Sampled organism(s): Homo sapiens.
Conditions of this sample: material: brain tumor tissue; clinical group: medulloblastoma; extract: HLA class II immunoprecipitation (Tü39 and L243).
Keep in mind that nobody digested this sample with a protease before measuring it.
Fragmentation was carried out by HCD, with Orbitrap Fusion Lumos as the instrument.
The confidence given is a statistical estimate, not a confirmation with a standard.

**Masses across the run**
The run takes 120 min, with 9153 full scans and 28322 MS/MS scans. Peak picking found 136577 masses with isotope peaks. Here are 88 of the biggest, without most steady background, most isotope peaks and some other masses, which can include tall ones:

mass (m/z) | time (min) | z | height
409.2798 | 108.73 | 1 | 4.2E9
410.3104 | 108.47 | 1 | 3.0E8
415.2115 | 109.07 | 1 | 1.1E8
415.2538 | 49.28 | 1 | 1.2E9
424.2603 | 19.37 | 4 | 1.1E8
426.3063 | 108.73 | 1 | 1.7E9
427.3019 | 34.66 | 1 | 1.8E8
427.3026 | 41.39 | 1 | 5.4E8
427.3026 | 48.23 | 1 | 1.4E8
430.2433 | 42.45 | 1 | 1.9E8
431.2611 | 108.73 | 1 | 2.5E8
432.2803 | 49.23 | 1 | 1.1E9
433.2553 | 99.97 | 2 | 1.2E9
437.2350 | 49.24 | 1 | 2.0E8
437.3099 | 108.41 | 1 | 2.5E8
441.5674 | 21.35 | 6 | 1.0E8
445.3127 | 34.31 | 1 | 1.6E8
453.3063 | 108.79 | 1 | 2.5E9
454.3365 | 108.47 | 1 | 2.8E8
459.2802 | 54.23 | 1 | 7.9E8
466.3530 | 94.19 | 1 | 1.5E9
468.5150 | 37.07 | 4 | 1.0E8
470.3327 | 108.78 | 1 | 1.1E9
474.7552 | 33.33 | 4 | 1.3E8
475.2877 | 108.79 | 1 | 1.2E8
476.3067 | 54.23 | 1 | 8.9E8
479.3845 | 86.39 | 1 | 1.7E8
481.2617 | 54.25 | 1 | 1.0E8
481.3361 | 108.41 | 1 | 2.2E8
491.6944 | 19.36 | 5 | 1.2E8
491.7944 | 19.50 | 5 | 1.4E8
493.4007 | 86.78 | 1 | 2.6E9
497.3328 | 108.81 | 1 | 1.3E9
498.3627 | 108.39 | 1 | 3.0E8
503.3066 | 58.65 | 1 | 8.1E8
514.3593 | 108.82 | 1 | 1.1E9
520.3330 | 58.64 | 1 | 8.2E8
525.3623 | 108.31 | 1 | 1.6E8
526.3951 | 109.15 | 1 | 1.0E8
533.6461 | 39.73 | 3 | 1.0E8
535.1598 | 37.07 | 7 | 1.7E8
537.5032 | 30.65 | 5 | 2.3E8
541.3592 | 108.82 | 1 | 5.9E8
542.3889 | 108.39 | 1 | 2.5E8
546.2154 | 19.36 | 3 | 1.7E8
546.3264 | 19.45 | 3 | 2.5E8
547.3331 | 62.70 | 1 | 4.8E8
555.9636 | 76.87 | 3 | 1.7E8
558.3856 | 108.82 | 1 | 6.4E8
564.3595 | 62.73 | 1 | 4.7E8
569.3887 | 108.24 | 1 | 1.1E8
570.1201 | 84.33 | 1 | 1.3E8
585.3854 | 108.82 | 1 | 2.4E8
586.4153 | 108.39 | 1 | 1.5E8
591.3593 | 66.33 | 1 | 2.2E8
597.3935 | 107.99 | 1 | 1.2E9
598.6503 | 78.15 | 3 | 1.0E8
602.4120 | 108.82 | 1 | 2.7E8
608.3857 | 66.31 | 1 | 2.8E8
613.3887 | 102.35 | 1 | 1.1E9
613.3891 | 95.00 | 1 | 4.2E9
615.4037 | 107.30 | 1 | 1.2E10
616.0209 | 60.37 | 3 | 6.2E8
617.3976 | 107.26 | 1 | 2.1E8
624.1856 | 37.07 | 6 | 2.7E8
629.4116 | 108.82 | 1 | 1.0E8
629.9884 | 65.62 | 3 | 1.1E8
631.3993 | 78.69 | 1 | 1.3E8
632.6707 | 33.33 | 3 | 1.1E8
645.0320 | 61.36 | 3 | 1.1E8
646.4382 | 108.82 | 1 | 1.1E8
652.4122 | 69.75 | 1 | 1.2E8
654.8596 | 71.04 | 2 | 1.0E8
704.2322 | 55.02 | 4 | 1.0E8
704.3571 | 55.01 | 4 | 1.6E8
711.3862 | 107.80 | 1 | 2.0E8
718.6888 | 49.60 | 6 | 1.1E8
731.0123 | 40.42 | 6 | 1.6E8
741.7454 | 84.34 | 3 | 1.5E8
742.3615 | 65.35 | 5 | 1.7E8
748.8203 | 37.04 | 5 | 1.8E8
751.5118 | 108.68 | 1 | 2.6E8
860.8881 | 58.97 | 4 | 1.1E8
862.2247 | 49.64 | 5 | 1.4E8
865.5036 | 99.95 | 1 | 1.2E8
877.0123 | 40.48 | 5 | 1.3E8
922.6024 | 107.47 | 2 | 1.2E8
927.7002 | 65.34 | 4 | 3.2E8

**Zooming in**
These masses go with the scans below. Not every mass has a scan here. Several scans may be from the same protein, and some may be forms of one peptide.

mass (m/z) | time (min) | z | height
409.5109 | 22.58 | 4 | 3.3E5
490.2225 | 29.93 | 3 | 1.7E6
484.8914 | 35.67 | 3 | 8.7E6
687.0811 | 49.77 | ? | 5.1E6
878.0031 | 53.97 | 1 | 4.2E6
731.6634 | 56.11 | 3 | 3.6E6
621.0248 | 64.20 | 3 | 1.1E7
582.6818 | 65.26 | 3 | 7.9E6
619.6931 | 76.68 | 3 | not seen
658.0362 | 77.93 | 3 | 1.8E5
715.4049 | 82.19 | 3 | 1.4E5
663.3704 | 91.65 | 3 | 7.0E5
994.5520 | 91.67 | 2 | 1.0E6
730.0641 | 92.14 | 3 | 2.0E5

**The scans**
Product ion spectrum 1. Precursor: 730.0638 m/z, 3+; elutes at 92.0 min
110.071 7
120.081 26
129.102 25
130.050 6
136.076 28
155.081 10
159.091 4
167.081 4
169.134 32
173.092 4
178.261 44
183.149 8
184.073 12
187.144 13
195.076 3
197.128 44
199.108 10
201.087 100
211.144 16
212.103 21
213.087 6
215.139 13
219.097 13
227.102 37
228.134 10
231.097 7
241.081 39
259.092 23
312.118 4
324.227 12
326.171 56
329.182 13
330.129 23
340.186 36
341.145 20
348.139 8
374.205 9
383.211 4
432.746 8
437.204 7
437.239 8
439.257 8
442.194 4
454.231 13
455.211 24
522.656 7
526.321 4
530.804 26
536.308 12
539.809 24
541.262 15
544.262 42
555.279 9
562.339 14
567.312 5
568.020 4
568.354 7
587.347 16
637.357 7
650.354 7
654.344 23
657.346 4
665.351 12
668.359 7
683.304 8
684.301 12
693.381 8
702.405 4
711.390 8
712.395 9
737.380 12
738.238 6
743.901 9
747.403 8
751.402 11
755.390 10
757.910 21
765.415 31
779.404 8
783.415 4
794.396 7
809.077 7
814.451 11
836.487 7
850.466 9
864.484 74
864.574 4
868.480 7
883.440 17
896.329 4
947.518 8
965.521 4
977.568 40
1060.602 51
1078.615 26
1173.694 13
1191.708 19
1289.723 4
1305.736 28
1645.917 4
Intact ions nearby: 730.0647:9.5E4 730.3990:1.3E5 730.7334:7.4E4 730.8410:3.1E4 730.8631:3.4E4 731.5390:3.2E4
Best hit: LPIPESQVITINPELPVEEA, 0.99
Protein: 6-phosphogluconolactonase (PGLS, O95336)
Matched peaks: 183.149 a2, 201.087 y2-H2O, 211.144 b2, 219.097 y2, 324.227 b3, 326.171 int PVE, 329.182 int TIN, 330.129 y3-H2O, 340.186 int IPE, 341.145 int NPE, 348.139 y3, 437.239 int PIPE, 439.257 int ELPV, 442.194 int PESQ, 454.231 int INPE, 455.211 int PVEE, 536.308 int PELPV, 541.262 int PESQV, 544.262 y5, 637.357 b6, 654.344 int PESQVI, 657.346 y6, 665.351 int PELPVE, 747.403 b7-H2O, 765.415 b7, 836.487 a8, 864.484 b8, 883.440 y8, 977.568 b9, 1060.602 b10-H2O, 1078.615 b10, 1173.694 b11-H2O, 1191.708 b11, 1305.736 b12

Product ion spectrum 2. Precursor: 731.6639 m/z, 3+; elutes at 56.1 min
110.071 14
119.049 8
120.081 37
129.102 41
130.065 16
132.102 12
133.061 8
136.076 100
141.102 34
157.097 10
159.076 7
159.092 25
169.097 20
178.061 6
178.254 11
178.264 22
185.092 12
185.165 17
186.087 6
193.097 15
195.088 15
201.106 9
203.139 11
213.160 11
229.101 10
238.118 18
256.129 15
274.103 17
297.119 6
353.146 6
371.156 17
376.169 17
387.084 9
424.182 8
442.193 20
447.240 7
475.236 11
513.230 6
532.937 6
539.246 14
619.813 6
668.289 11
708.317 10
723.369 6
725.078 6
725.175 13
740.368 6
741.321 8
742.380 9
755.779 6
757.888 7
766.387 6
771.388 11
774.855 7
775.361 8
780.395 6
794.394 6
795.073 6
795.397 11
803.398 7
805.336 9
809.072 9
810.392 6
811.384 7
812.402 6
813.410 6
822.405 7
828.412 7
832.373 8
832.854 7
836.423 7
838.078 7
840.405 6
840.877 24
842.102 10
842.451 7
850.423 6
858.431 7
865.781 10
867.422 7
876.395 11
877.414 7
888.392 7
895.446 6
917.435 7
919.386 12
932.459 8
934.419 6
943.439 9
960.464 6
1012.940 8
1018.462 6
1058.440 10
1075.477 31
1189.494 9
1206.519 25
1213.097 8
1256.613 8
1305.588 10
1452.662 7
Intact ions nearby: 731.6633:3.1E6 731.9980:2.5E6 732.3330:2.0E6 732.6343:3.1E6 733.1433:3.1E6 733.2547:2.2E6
Best hit: APSADAPMFVMGVNHEKYDN, 0.98
Protein: Glyceraldehyde-3-phosphate dehydrogenase (GAPDH, P04406)
Matched peaks: 110.071 imm H, 120.081 imm F, 129.102 int GV-CO, 133.061 y1, 136.076 imm Y, 141.102 a2, 157.097 int GV, 159.076 int SA, 169.097 b2, 185.092 int PS, 201.106 int PM-CO, 229.101 int PM, 238.118 b3-H2O, 256.129 b3, 274.103 int SAD, 371.156 int PSAD, 376.169 int PMF, 424.182 b5-H2O, 442.193 b5, 475.236 int PMFV, 513.230 b6, 539.246 y4, 668.289 y5, 741.321 b8, 832.373 y14-NH3^2, 840.877 y14^2, 876.395 y15^2, 888.392 b9, 919.386 y7, 1012.940 y18^2, 1018.462 y8, 1075.477 y9, 1189.494 y10-NH3, 1206.519 y10, 1305.588 y11, 1452.662 y12

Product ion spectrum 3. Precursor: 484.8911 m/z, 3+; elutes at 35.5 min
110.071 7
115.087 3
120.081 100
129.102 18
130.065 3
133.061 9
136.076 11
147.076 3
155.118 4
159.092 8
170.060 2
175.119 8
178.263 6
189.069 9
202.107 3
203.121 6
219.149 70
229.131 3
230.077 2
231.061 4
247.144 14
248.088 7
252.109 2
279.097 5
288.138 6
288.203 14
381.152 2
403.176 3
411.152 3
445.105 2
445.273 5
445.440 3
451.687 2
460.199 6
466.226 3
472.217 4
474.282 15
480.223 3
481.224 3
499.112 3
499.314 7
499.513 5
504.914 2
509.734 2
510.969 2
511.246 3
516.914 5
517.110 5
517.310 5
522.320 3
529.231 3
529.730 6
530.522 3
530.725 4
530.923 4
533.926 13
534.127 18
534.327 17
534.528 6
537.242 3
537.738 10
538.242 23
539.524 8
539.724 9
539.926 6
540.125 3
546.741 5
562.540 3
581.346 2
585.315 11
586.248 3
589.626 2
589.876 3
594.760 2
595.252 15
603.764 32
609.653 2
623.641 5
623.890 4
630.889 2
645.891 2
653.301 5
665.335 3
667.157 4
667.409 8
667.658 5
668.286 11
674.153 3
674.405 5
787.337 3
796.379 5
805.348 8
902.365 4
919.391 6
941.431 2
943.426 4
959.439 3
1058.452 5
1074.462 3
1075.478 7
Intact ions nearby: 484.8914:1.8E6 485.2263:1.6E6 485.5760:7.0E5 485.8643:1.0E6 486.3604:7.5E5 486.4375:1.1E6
Relative to scan 2, this peptide measures about 740.32 Da lighter. Shared peaks include scan 2's y1, y5, y7 and y9.
Best hit: FVMGVNHEKYDN, 0.99
Protein: Glyceraldehyde-3-phosphate dehydrogenase (GAPDH, P04406)
Matched peaks: 110.071 imm H, 120.081 imm F, 133.061 y1, 136.076 imm Y, 189.069 int MG, 219.149 a2, 229.131 b2-H2O, 230.077 y2-H2O, 231.061 y2-NH3, 247.144 b2, 248.088 y2, 252.109 int NH, 279.097 int YD, 288.138 int VMG, 381.152 int NHE, 403.176 y6^2, 411.152 y3, 451.687 y7-NH3^2, 460.199 y7^2, 480.223 int VNHE, 509.734 y8^2, 529.730 y9-NH3^2, 538.242 y9^2, 594.760 y10-H2O^2, 595.252 y10-NH3^2, 603.764 y10^2, 653.301 y11^2, 668.286 y5, 787.337 y6-H2O, 805.348 y6, 902.365 y7-NH3, 919.391 y7, 1058.452 y9-NH3, 1075.478 y9

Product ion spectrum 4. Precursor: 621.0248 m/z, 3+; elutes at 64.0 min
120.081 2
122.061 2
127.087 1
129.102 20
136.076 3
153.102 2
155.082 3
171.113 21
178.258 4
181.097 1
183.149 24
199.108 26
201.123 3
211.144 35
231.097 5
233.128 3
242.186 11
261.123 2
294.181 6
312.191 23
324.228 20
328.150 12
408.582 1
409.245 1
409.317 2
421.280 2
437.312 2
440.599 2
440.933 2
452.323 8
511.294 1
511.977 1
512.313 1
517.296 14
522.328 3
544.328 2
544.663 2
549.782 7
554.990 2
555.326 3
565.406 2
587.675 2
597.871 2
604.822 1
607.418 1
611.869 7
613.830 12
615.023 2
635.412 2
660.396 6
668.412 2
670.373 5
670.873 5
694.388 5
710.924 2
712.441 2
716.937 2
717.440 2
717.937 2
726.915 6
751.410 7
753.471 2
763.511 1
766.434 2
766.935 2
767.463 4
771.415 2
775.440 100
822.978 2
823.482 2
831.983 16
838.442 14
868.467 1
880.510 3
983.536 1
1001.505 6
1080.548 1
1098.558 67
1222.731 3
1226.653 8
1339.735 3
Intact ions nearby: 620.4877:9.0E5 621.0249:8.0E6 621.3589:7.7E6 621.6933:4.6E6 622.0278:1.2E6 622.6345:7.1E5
Best hit: TPLPLIKPYSGPRLPPD, 0.99
Protein: Transcription initiation factor TFIID subunit 9 (TAF9, Q16594)
Matched peaks: 127.087 int GP-CO, 136.076 imm Y, 155.082 int GP, 171.113 a2, 181.097 b2-H2O, 183.149 int PL-CO, 199.108 b2, 211.144 int PL, 231.097 y2, 233.128 int PY-CO, 242.186 int IK, 261.123 int PY, 294.181 b3-H2O, 312.191 b3, 324.228 int LPL, 328.150 y3, 409.245 b4, 421.280 int PLPL, 437.312 int LPLI, 452.323 int PLIK, 512.313 b9^2, 517.296 y14^3, 522.328 b5, 549.782 y10^2, 554.990 y15^3, 555.326 y15^3+i, 604.822 y11-H2O^2, 607.418 a6, 613.830 y11^2, 615.023 p-H2O^3, 635.412 b6, 670.373 y12^2, 670.873 y12^2+i, 694.388 y6, 710.924 b13^2, 712.441 int PLIKPY, 726.915 y13^2, 751.410 y7, 763.511 b7, 766.434 y14-H2O^2, 766.935 y14-NH3^2, 767.463 b14^2, 775.440 y14^2, 822.978 y15-H2O^2, 823.482 y15-H2O^2+i, 831.983 y15^2, 838.442 y8, 880.510 y16^2, 1001.505 y9, 1080.548 y10-H2O, 1098.558 y10, 1226.653 y11, 1339.735 y12

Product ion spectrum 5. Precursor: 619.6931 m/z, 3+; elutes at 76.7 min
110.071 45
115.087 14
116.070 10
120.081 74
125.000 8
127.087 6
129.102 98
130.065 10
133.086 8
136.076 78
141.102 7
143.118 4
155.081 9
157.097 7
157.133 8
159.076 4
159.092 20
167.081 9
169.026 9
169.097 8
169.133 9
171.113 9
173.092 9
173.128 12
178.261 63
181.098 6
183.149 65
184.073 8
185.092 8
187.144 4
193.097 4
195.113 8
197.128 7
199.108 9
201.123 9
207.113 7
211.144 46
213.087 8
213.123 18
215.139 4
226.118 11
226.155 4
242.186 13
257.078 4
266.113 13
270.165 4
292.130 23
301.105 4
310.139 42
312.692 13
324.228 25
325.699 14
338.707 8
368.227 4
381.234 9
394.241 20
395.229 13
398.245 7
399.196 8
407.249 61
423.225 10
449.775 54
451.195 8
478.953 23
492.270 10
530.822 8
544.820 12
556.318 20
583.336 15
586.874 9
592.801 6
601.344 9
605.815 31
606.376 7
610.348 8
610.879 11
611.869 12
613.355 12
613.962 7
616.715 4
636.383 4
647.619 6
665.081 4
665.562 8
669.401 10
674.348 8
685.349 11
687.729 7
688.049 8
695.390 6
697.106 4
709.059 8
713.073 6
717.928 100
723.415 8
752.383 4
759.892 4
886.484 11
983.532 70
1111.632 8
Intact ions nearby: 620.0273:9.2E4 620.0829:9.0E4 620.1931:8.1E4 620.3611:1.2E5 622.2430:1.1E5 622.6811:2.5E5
Best hit: [Gln->pyro-Glu]-QTPLPLIKPYSGPRLPP, 0.99
Protein: Transcription initiation factor TFIID subunit 9 (TAF9, Q16594)
Matched peaks: 116.070 y1, 136.076 imm Y, 185.092 a2, 195.113 y2-H2O, 213.087 b2, 213.123 y2, 292.130 b3-H2O, 310.139 b3, 324.228 int LPL, 395.229 a4, 423.225 b4, 492.270 y9^2, 556.318 y10^2, 636.383 y6, 669.401 y12^2, 717.928 y13^2, 723.415 y7, 886.484 y8, 983.532 y9, 1111.632 y10

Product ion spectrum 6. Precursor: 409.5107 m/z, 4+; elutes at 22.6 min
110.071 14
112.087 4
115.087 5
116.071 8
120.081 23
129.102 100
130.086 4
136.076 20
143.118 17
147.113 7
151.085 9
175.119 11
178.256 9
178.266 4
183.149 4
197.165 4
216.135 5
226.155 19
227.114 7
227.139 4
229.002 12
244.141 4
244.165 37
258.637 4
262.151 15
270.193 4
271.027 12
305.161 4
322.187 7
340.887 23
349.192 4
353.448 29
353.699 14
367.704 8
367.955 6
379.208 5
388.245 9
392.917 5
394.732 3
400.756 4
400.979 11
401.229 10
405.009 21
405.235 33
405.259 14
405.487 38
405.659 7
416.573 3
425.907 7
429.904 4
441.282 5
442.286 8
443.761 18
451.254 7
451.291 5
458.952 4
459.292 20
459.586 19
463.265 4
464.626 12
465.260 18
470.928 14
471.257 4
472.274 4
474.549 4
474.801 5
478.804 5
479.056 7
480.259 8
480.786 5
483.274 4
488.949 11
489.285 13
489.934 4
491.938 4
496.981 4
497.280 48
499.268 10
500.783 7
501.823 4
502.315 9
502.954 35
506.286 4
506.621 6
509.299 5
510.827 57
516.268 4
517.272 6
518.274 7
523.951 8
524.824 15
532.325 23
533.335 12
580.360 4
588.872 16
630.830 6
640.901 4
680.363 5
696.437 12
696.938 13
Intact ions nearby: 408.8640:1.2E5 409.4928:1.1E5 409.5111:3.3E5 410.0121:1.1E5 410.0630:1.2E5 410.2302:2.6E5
Best hit: RLIKRFSFKSKPK, 0.99
Protein: Phospholipid transfer protein C2CD2L (C2CD2L, O14523)
Matched peaks: 112.087 imm R-NH3, 120.081 imm F, 129.102 y1-H2O, 130.086 y1-NH3, 147.113 y1, 226.155 y2-H2O, 227.139 y2-NH3, 244.165 y2, 270.193 b2, 392.917 b9^3, 405.009 p-H2O^4, 405.259 p-NH3^4, 441.282 y4-H2O, 442.286 b7-H2O^2, 451.291 b7^2, 459.292 y4, 464.626 b11^3, 496.981 b12^3, 524.824 b8^2, 580.360 b9-NH3^2, 588.872 b9^2, 696.437 b11^2, 696.938 b11^2+i

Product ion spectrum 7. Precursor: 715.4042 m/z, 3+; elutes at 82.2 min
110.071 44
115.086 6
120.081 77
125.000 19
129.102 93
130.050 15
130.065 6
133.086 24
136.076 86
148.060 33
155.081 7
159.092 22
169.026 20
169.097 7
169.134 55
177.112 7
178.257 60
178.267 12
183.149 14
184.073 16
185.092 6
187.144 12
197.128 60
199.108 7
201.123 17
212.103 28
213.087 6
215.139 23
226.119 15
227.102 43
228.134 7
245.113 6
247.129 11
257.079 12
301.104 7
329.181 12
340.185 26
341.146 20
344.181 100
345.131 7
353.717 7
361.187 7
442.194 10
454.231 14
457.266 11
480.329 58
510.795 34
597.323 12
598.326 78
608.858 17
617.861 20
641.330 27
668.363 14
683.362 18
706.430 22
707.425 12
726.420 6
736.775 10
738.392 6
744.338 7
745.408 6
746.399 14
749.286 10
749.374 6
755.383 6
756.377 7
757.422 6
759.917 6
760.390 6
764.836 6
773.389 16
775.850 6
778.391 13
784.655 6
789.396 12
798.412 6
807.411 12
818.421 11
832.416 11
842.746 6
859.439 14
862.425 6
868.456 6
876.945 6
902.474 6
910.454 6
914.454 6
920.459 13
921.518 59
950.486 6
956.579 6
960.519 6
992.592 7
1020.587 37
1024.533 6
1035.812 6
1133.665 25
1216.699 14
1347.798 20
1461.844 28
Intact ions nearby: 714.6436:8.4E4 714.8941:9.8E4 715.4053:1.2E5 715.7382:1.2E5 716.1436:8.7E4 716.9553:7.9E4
Best hit: RLPIPESQVITINPELPVE, 0.99
Protein: 6-phosphogluconolactonase (PGLS, O95336)
Matched peaks: 130.050 y1-H2O, 148.060 y1, 247.129 y2, 329.181 int TIN, 340.185 int IPE, 341.146 int NPE, 344.181 y3, 353.717 b6^2, 442.194 int PESQ, 454.231 int INPE, 457.266 y4, 480.329 b4, 510.795 b9^2, 608.858 b11-H2O^2, 617.861 b11^2, 683.362 y6, 706.430 b6, 921.518 b8, 992.592 a9, 1020.587 b9, 1133.665 b10, 1216.699 b11-H2O, 1347.798 b12, 1461.844 b13

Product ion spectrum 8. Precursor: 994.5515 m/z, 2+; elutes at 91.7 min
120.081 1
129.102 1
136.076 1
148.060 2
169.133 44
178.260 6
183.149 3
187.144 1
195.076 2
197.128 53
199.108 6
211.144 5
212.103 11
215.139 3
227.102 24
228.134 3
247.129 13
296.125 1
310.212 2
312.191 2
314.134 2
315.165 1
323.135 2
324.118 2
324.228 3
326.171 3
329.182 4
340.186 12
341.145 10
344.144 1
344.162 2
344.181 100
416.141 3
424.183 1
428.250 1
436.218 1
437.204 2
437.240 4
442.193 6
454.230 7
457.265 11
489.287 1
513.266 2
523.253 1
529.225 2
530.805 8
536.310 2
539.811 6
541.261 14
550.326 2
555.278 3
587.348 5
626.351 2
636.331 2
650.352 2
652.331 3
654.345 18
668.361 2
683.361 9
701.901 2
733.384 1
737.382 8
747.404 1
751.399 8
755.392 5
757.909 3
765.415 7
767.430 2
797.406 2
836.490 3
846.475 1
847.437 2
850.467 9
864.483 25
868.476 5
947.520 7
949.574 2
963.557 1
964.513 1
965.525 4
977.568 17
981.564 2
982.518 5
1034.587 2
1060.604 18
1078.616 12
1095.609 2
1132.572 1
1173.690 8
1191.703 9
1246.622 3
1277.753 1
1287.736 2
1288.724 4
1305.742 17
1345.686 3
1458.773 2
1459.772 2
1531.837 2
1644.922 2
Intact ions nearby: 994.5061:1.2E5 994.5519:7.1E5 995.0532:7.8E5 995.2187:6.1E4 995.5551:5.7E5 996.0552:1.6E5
Against scan 7, this peptide measures about 156.10 Da lighter. Recurring here: that scan's y1, y2, y3, y4 and y6. Moved by the same mass: scan 7's b4 to 324.228 (b3 here), b6 to 550.326 (b5 here), b8 to 765.415 (b7 here), b9 to 864.483 (b8 here), b10 to 977.568 (b9 here).
Best hit: LPIPESQVITINPELPVE, 0.99
Protein: 6-phosphogluconolactonase (PGLS, O95336)
Matched peaks: 148.060 y1, 169.133 int PV-CO, 183.149 a2, 187.144 int IT-CO, 197.128 int PV, 199.108 int PE-CO, 211.144 b2, 212.103 int NP, 215.139 int IT, 227.102 int PE, 228.134 int QV, 247.129 y2, 296.125 int PES-H2O, 310.212 int LPV, 314.134 int PES, 315.165 int SQV, 323.135 int NPE-H2O, 324.228 b3, 326.171 y3-H2O, 329.182 int TIN, 340.186 int IPE, 341.145 int NPE, 344.181 y3, 428.250 int SQVI, 437.240 int PIPE, 442.193 int PESQ, 454.230 int INPE, 457.265 y4, 536.310 int PELPV, 541.261 int PESQV, 550.326 b5, 652.331 int PIPESQ, 654.345 int PESQVI, 683.361 y6, 747.404 b7-H2O, 765.415 b7, 797.406 y7, 836.490 a8, 846.475 b8-H2O, 864.483 b8, 949.574 a9, 977.568 b9, 1060.604 b10-H2O, 1078.616 b10, 1173.690 b11-H2O, 1191.703 b11, 1277.753 a12, 1287.736 b12-H2O, 1288.724 b12-NH3, 1305.742 b12, 1531.837 b14, 1644.922 b15

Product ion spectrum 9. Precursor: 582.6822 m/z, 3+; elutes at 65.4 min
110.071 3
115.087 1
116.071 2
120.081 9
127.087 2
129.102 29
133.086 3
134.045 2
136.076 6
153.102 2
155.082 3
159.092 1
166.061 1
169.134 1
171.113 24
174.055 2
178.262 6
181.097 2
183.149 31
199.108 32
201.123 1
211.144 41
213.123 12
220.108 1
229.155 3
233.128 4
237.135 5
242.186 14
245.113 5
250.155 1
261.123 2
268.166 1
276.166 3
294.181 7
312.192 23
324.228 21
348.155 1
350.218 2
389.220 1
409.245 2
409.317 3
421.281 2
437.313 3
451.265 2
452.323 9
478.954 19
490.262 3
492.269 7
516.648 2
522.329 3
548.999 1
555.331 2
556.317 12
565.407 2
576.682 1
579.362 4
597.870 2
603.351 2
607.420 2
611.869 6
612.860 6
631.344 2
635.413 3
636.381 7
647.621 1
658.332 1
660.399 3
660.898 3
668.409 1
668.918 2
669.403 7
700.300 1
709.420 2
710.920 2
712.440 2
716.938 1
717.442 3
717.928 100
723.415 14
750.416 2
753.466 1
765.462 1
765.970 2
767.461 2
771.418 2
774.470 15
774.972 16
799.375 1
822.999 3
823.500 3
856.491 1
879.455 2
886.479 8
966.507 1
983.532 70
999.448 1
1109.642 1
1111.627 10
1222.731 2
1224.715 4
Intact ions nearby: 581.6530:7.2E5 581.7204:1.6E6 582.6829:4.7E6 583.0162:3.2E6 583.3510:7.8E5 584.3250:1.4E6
Relative to scan 4, this peptide measures about 115.03 Da lighter. The peaks in common include scan 4's b2, b3, b4, b5, b6, b13^2 and b14^2. Moved by the same mass: scan 4's y2 to 116.071 (y1 here), y3 to 213.123 (y2 here), y6 to 579.362 (y5 here), y7 to 636.381 (y6 here), y8 to 723.415 (y7 here).
Best hit: TPLPLIKPYSGPRLPP, 0.99
Protein: Transcription initiation factor TFIID subunit 9 (TAF9, Q16594)
Matched peaks: 116.071 y1, 127.087 int GP-CO, 136.076 imm Y, 155.082 int GP, 171.113 a2, 181.097 b2-H2O, 183.149 int PL-CO, 199.108 b2, 211.144 int PL, 213.123 y2, 233.128 int PY-CO, 242.186 int IK, 261.123 int PY, 294.181 b3-H2O, 312.192 b3, 324.228 int LPL, 348.155 int PYS, 389.220 int KPY, 409.245 b4, 421.281 int PLPL, 437.313 int LPLI, 452.323 int PLIK, 478.954 y13^3, 492.269 y9^2, 516.648 y14^3, 522.329 b5, 548.999 y15^3, 556.317 y10^2, 576.682 p-H2O^3, 579.362 y5, 607.420 a6, 612.860 y11^2, 635.413 b6, 636.381 y6, 658.332 int PYSGPR, 660.399 y12-H2O^2, 660.898 y12-H2O^2+i, 669.403 y12^2, 709.420 y13-NH3^2, 710.920 b13^2, 712.440 int PLIKPY, 717.928 y13^2, 723.415 y7, 765.462 y14-H2O^2, 765.970 y14-H2O^2+i, 767.461 b14^2, 774.470 y14^2, 774.972 y14^2+i, 822.999 y15^2, 823.500 y15^2+i, 886.479 y8, 966.507 y9-NH3, 983.532 y9, 1111.627 y10, 1224.715 y11

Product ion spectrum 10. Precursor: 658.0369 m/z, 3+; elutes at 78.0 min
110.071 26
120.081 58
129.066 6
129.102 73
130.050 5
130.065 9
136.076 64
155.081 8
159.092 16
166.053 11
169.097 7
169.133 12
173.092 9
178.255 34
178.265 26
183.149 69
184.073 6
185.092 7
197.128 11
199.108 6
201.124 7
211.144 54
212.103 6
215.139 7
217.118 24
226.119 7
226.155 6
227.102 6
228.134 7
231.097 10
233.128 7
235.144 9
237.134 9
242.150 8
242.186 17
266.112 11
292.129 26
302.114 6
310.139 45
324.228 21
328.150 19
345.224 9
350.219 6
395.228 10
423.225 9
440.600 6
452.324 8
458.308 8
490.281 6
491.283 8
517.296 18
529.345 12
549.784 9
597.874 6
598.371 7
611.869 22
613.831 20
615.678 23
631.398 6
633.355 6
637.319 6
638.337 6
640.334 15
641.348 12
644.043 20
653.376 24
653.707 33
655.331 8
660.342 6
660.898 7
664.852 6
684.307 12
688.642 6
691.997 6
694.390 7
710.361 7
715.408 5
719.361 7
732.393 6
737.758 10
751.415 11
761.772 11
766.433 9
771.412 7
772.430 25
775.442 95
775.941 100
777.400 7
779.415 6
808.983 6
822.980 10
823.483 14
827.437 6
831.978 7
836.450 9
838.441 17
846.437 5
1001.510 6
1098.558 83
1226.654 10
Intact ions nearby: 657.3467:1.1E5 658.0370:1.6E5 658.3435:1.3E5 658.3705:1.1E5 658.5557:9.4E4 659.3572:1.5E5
Compared with scan 5, this peptide measures about 115.03 Da heavier. The peaks in common include scan 5's b3 and b4. Shifted by that mass: that scan's y1 to 231.097 (y2 here), y2 to 328.150 (y3 here), y6 to 751.415 (y7 here), y7 to 838.441 (y8 here), y8 to 1001.510 (y9 here).
Best hit: [Gln->pyro-Glu]-QTPLPLIKPYSGPRLPPD, 0.99
Protein: Transcription initiation factor TFIID subunit 9 (TAF9, Q16594)
Matched peaks: 136.076 imm Y, 185.092 a2, 231.097 y2, 292.129 b3-H2O, 310.139 b3, 324.228 int LPL, 328.150 y3, 395.228 a4, 423.225 b4, 452.324 int PLIK, 549.784 y10^2, 613.831 y11^2, 633.355 b6, 694.390 y6, 751.415 y7, 766.433 b14^2, 775.442 y14^2, 775.941 y14^2+i, 822.980 b15^2, 823.483 b15^2+i, 831.978 y15^2, 838.441 y8, 1001.510 y9, 1098.558 y10, 1226.654 y11

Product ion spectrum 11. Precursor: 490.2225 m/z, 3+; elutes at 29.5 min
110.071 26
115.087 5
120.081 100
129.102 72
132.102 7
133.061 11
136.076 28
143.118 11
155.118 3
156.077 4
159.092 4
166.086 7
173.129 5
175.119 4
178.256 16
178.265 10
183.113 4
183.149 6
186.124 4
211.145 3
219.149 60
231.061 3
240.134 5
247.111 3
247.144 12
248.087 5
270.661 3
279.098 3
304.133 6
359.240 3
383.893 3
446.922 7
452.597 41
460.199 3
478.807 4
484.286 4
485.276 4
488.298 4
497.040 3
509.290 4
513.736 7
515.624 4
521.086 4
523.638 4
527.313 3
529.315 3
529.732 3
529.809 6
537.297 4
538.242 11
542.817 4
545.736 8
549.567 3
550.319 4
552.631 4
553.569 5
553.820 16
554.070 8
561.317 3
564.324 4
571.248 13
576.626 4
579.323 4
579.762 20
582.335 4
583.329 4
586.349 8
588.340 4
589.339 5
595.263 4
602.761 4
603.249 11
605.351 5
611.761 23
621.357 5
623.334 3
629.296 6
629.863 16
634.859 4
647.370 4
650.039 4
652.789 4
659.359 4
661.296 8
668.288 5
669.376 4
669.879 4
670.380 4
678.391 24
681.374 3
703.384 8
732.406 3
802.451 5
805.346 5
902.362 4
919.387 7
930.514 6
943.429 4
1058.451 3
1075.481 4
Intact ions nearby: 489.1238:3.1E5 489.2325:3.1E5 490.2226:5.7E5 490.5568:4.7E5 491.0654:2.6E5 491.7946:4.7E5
Relative to scan 3, this peptide measures about 15.99 Da heavier. Recurring here: that scan's y1, y2, y5, y6, y7, y7^2, y9 and y9^2. Moved by the same mass, divided by the ion's charge: that scan's y10^2 to 611.761, y11^2 to 661.296.
Best hit: FVM[Oxidation]GVNHEKYDN, 0.99
Protein: Glyceraldehyde-3-phosphate dehydrogenase (GAPDH, P04406)
Matched peaks: 110.071 imm H, 120.081 imm F, 133.061 y1, 136.076 imm Y, 219.149 a2, 231.061 y2-NH3, 247.144 b2, 248.087 y2, 304.133 int VM[Oxidation]G, 460.199 y7^2, 529.732 y9-NH3^2, 538.242 y9^2, 579.762 y10-CH4SO^2, 602.761 y10-H2O^2, 603.249 y10-NH3^2, 611.761 y10^2, 629.296 y11-CH4SO^2, 661.296 y11^2, 668.288 y5, 805.346 y6, 902.362 y7-NH3, 919.387 y7, 1058.451 y9-NH3, 1075.481 y9

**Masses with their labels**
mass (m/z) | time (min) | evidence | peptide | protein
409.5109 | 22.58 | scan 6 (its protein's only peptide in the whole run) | RLIKRFSFKSKPK | C2CD2L (rests on one peptide)
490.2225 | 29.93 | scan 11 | FVM[Oxidation]GVNHEKYDN | GAPDH
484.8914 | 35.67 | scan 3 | FVMGVNHEKYDN | GAPDH
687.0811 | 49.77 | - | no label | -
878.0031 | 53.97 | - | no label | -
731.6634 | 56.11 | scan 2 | APSADAPMFVMGVNHEKYDN | GAPDH
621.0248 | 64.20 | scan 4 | TPLPLIKPYSGPRLPPD | TAF9
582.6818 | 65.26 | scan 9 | TPLPLIKPYSGPRLPP | TAF9
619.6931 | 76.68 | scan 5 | [Gln->pyro-Glu]-QTPLPLIKPYSGPRLPP | TAF9
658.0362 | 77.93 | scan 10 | [Gln->pyro-Glu]-QTPLPLIKPYSGPRLPPD | TAF9
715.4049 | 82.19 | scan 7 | RLPIPESQVITINPELPVE | PGLS
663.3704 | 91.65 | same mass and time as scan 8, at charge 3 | LPIPESQVITINPELPVE | PGLS
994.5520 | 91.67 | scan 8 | LPIPESQVITINPELPVE | PGLS
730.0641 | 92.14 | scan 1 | LPIPESQVITINPELPVEEA | PGLS

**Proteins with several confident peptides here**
- Scans 1, 7 and 8: 3 peptides of 6-phosphogluconolactonase (PGLS, O95336). These scans cover residues 102-122 of its 258 residues.
- Scans 2, 3 and 11: 2 peptides of Glyceraldehyde-3-phosphate dehydrogenase (GAPDH, P04406). These scans cover residues 123-142 of its 335 residues.
- Scans 4, 5, 9 and 10: 4 peptides of Transcription initiation factor TFIID subunit 9 (TAF9, Q16594). These scans cover residues 101-118 of its 264 residues.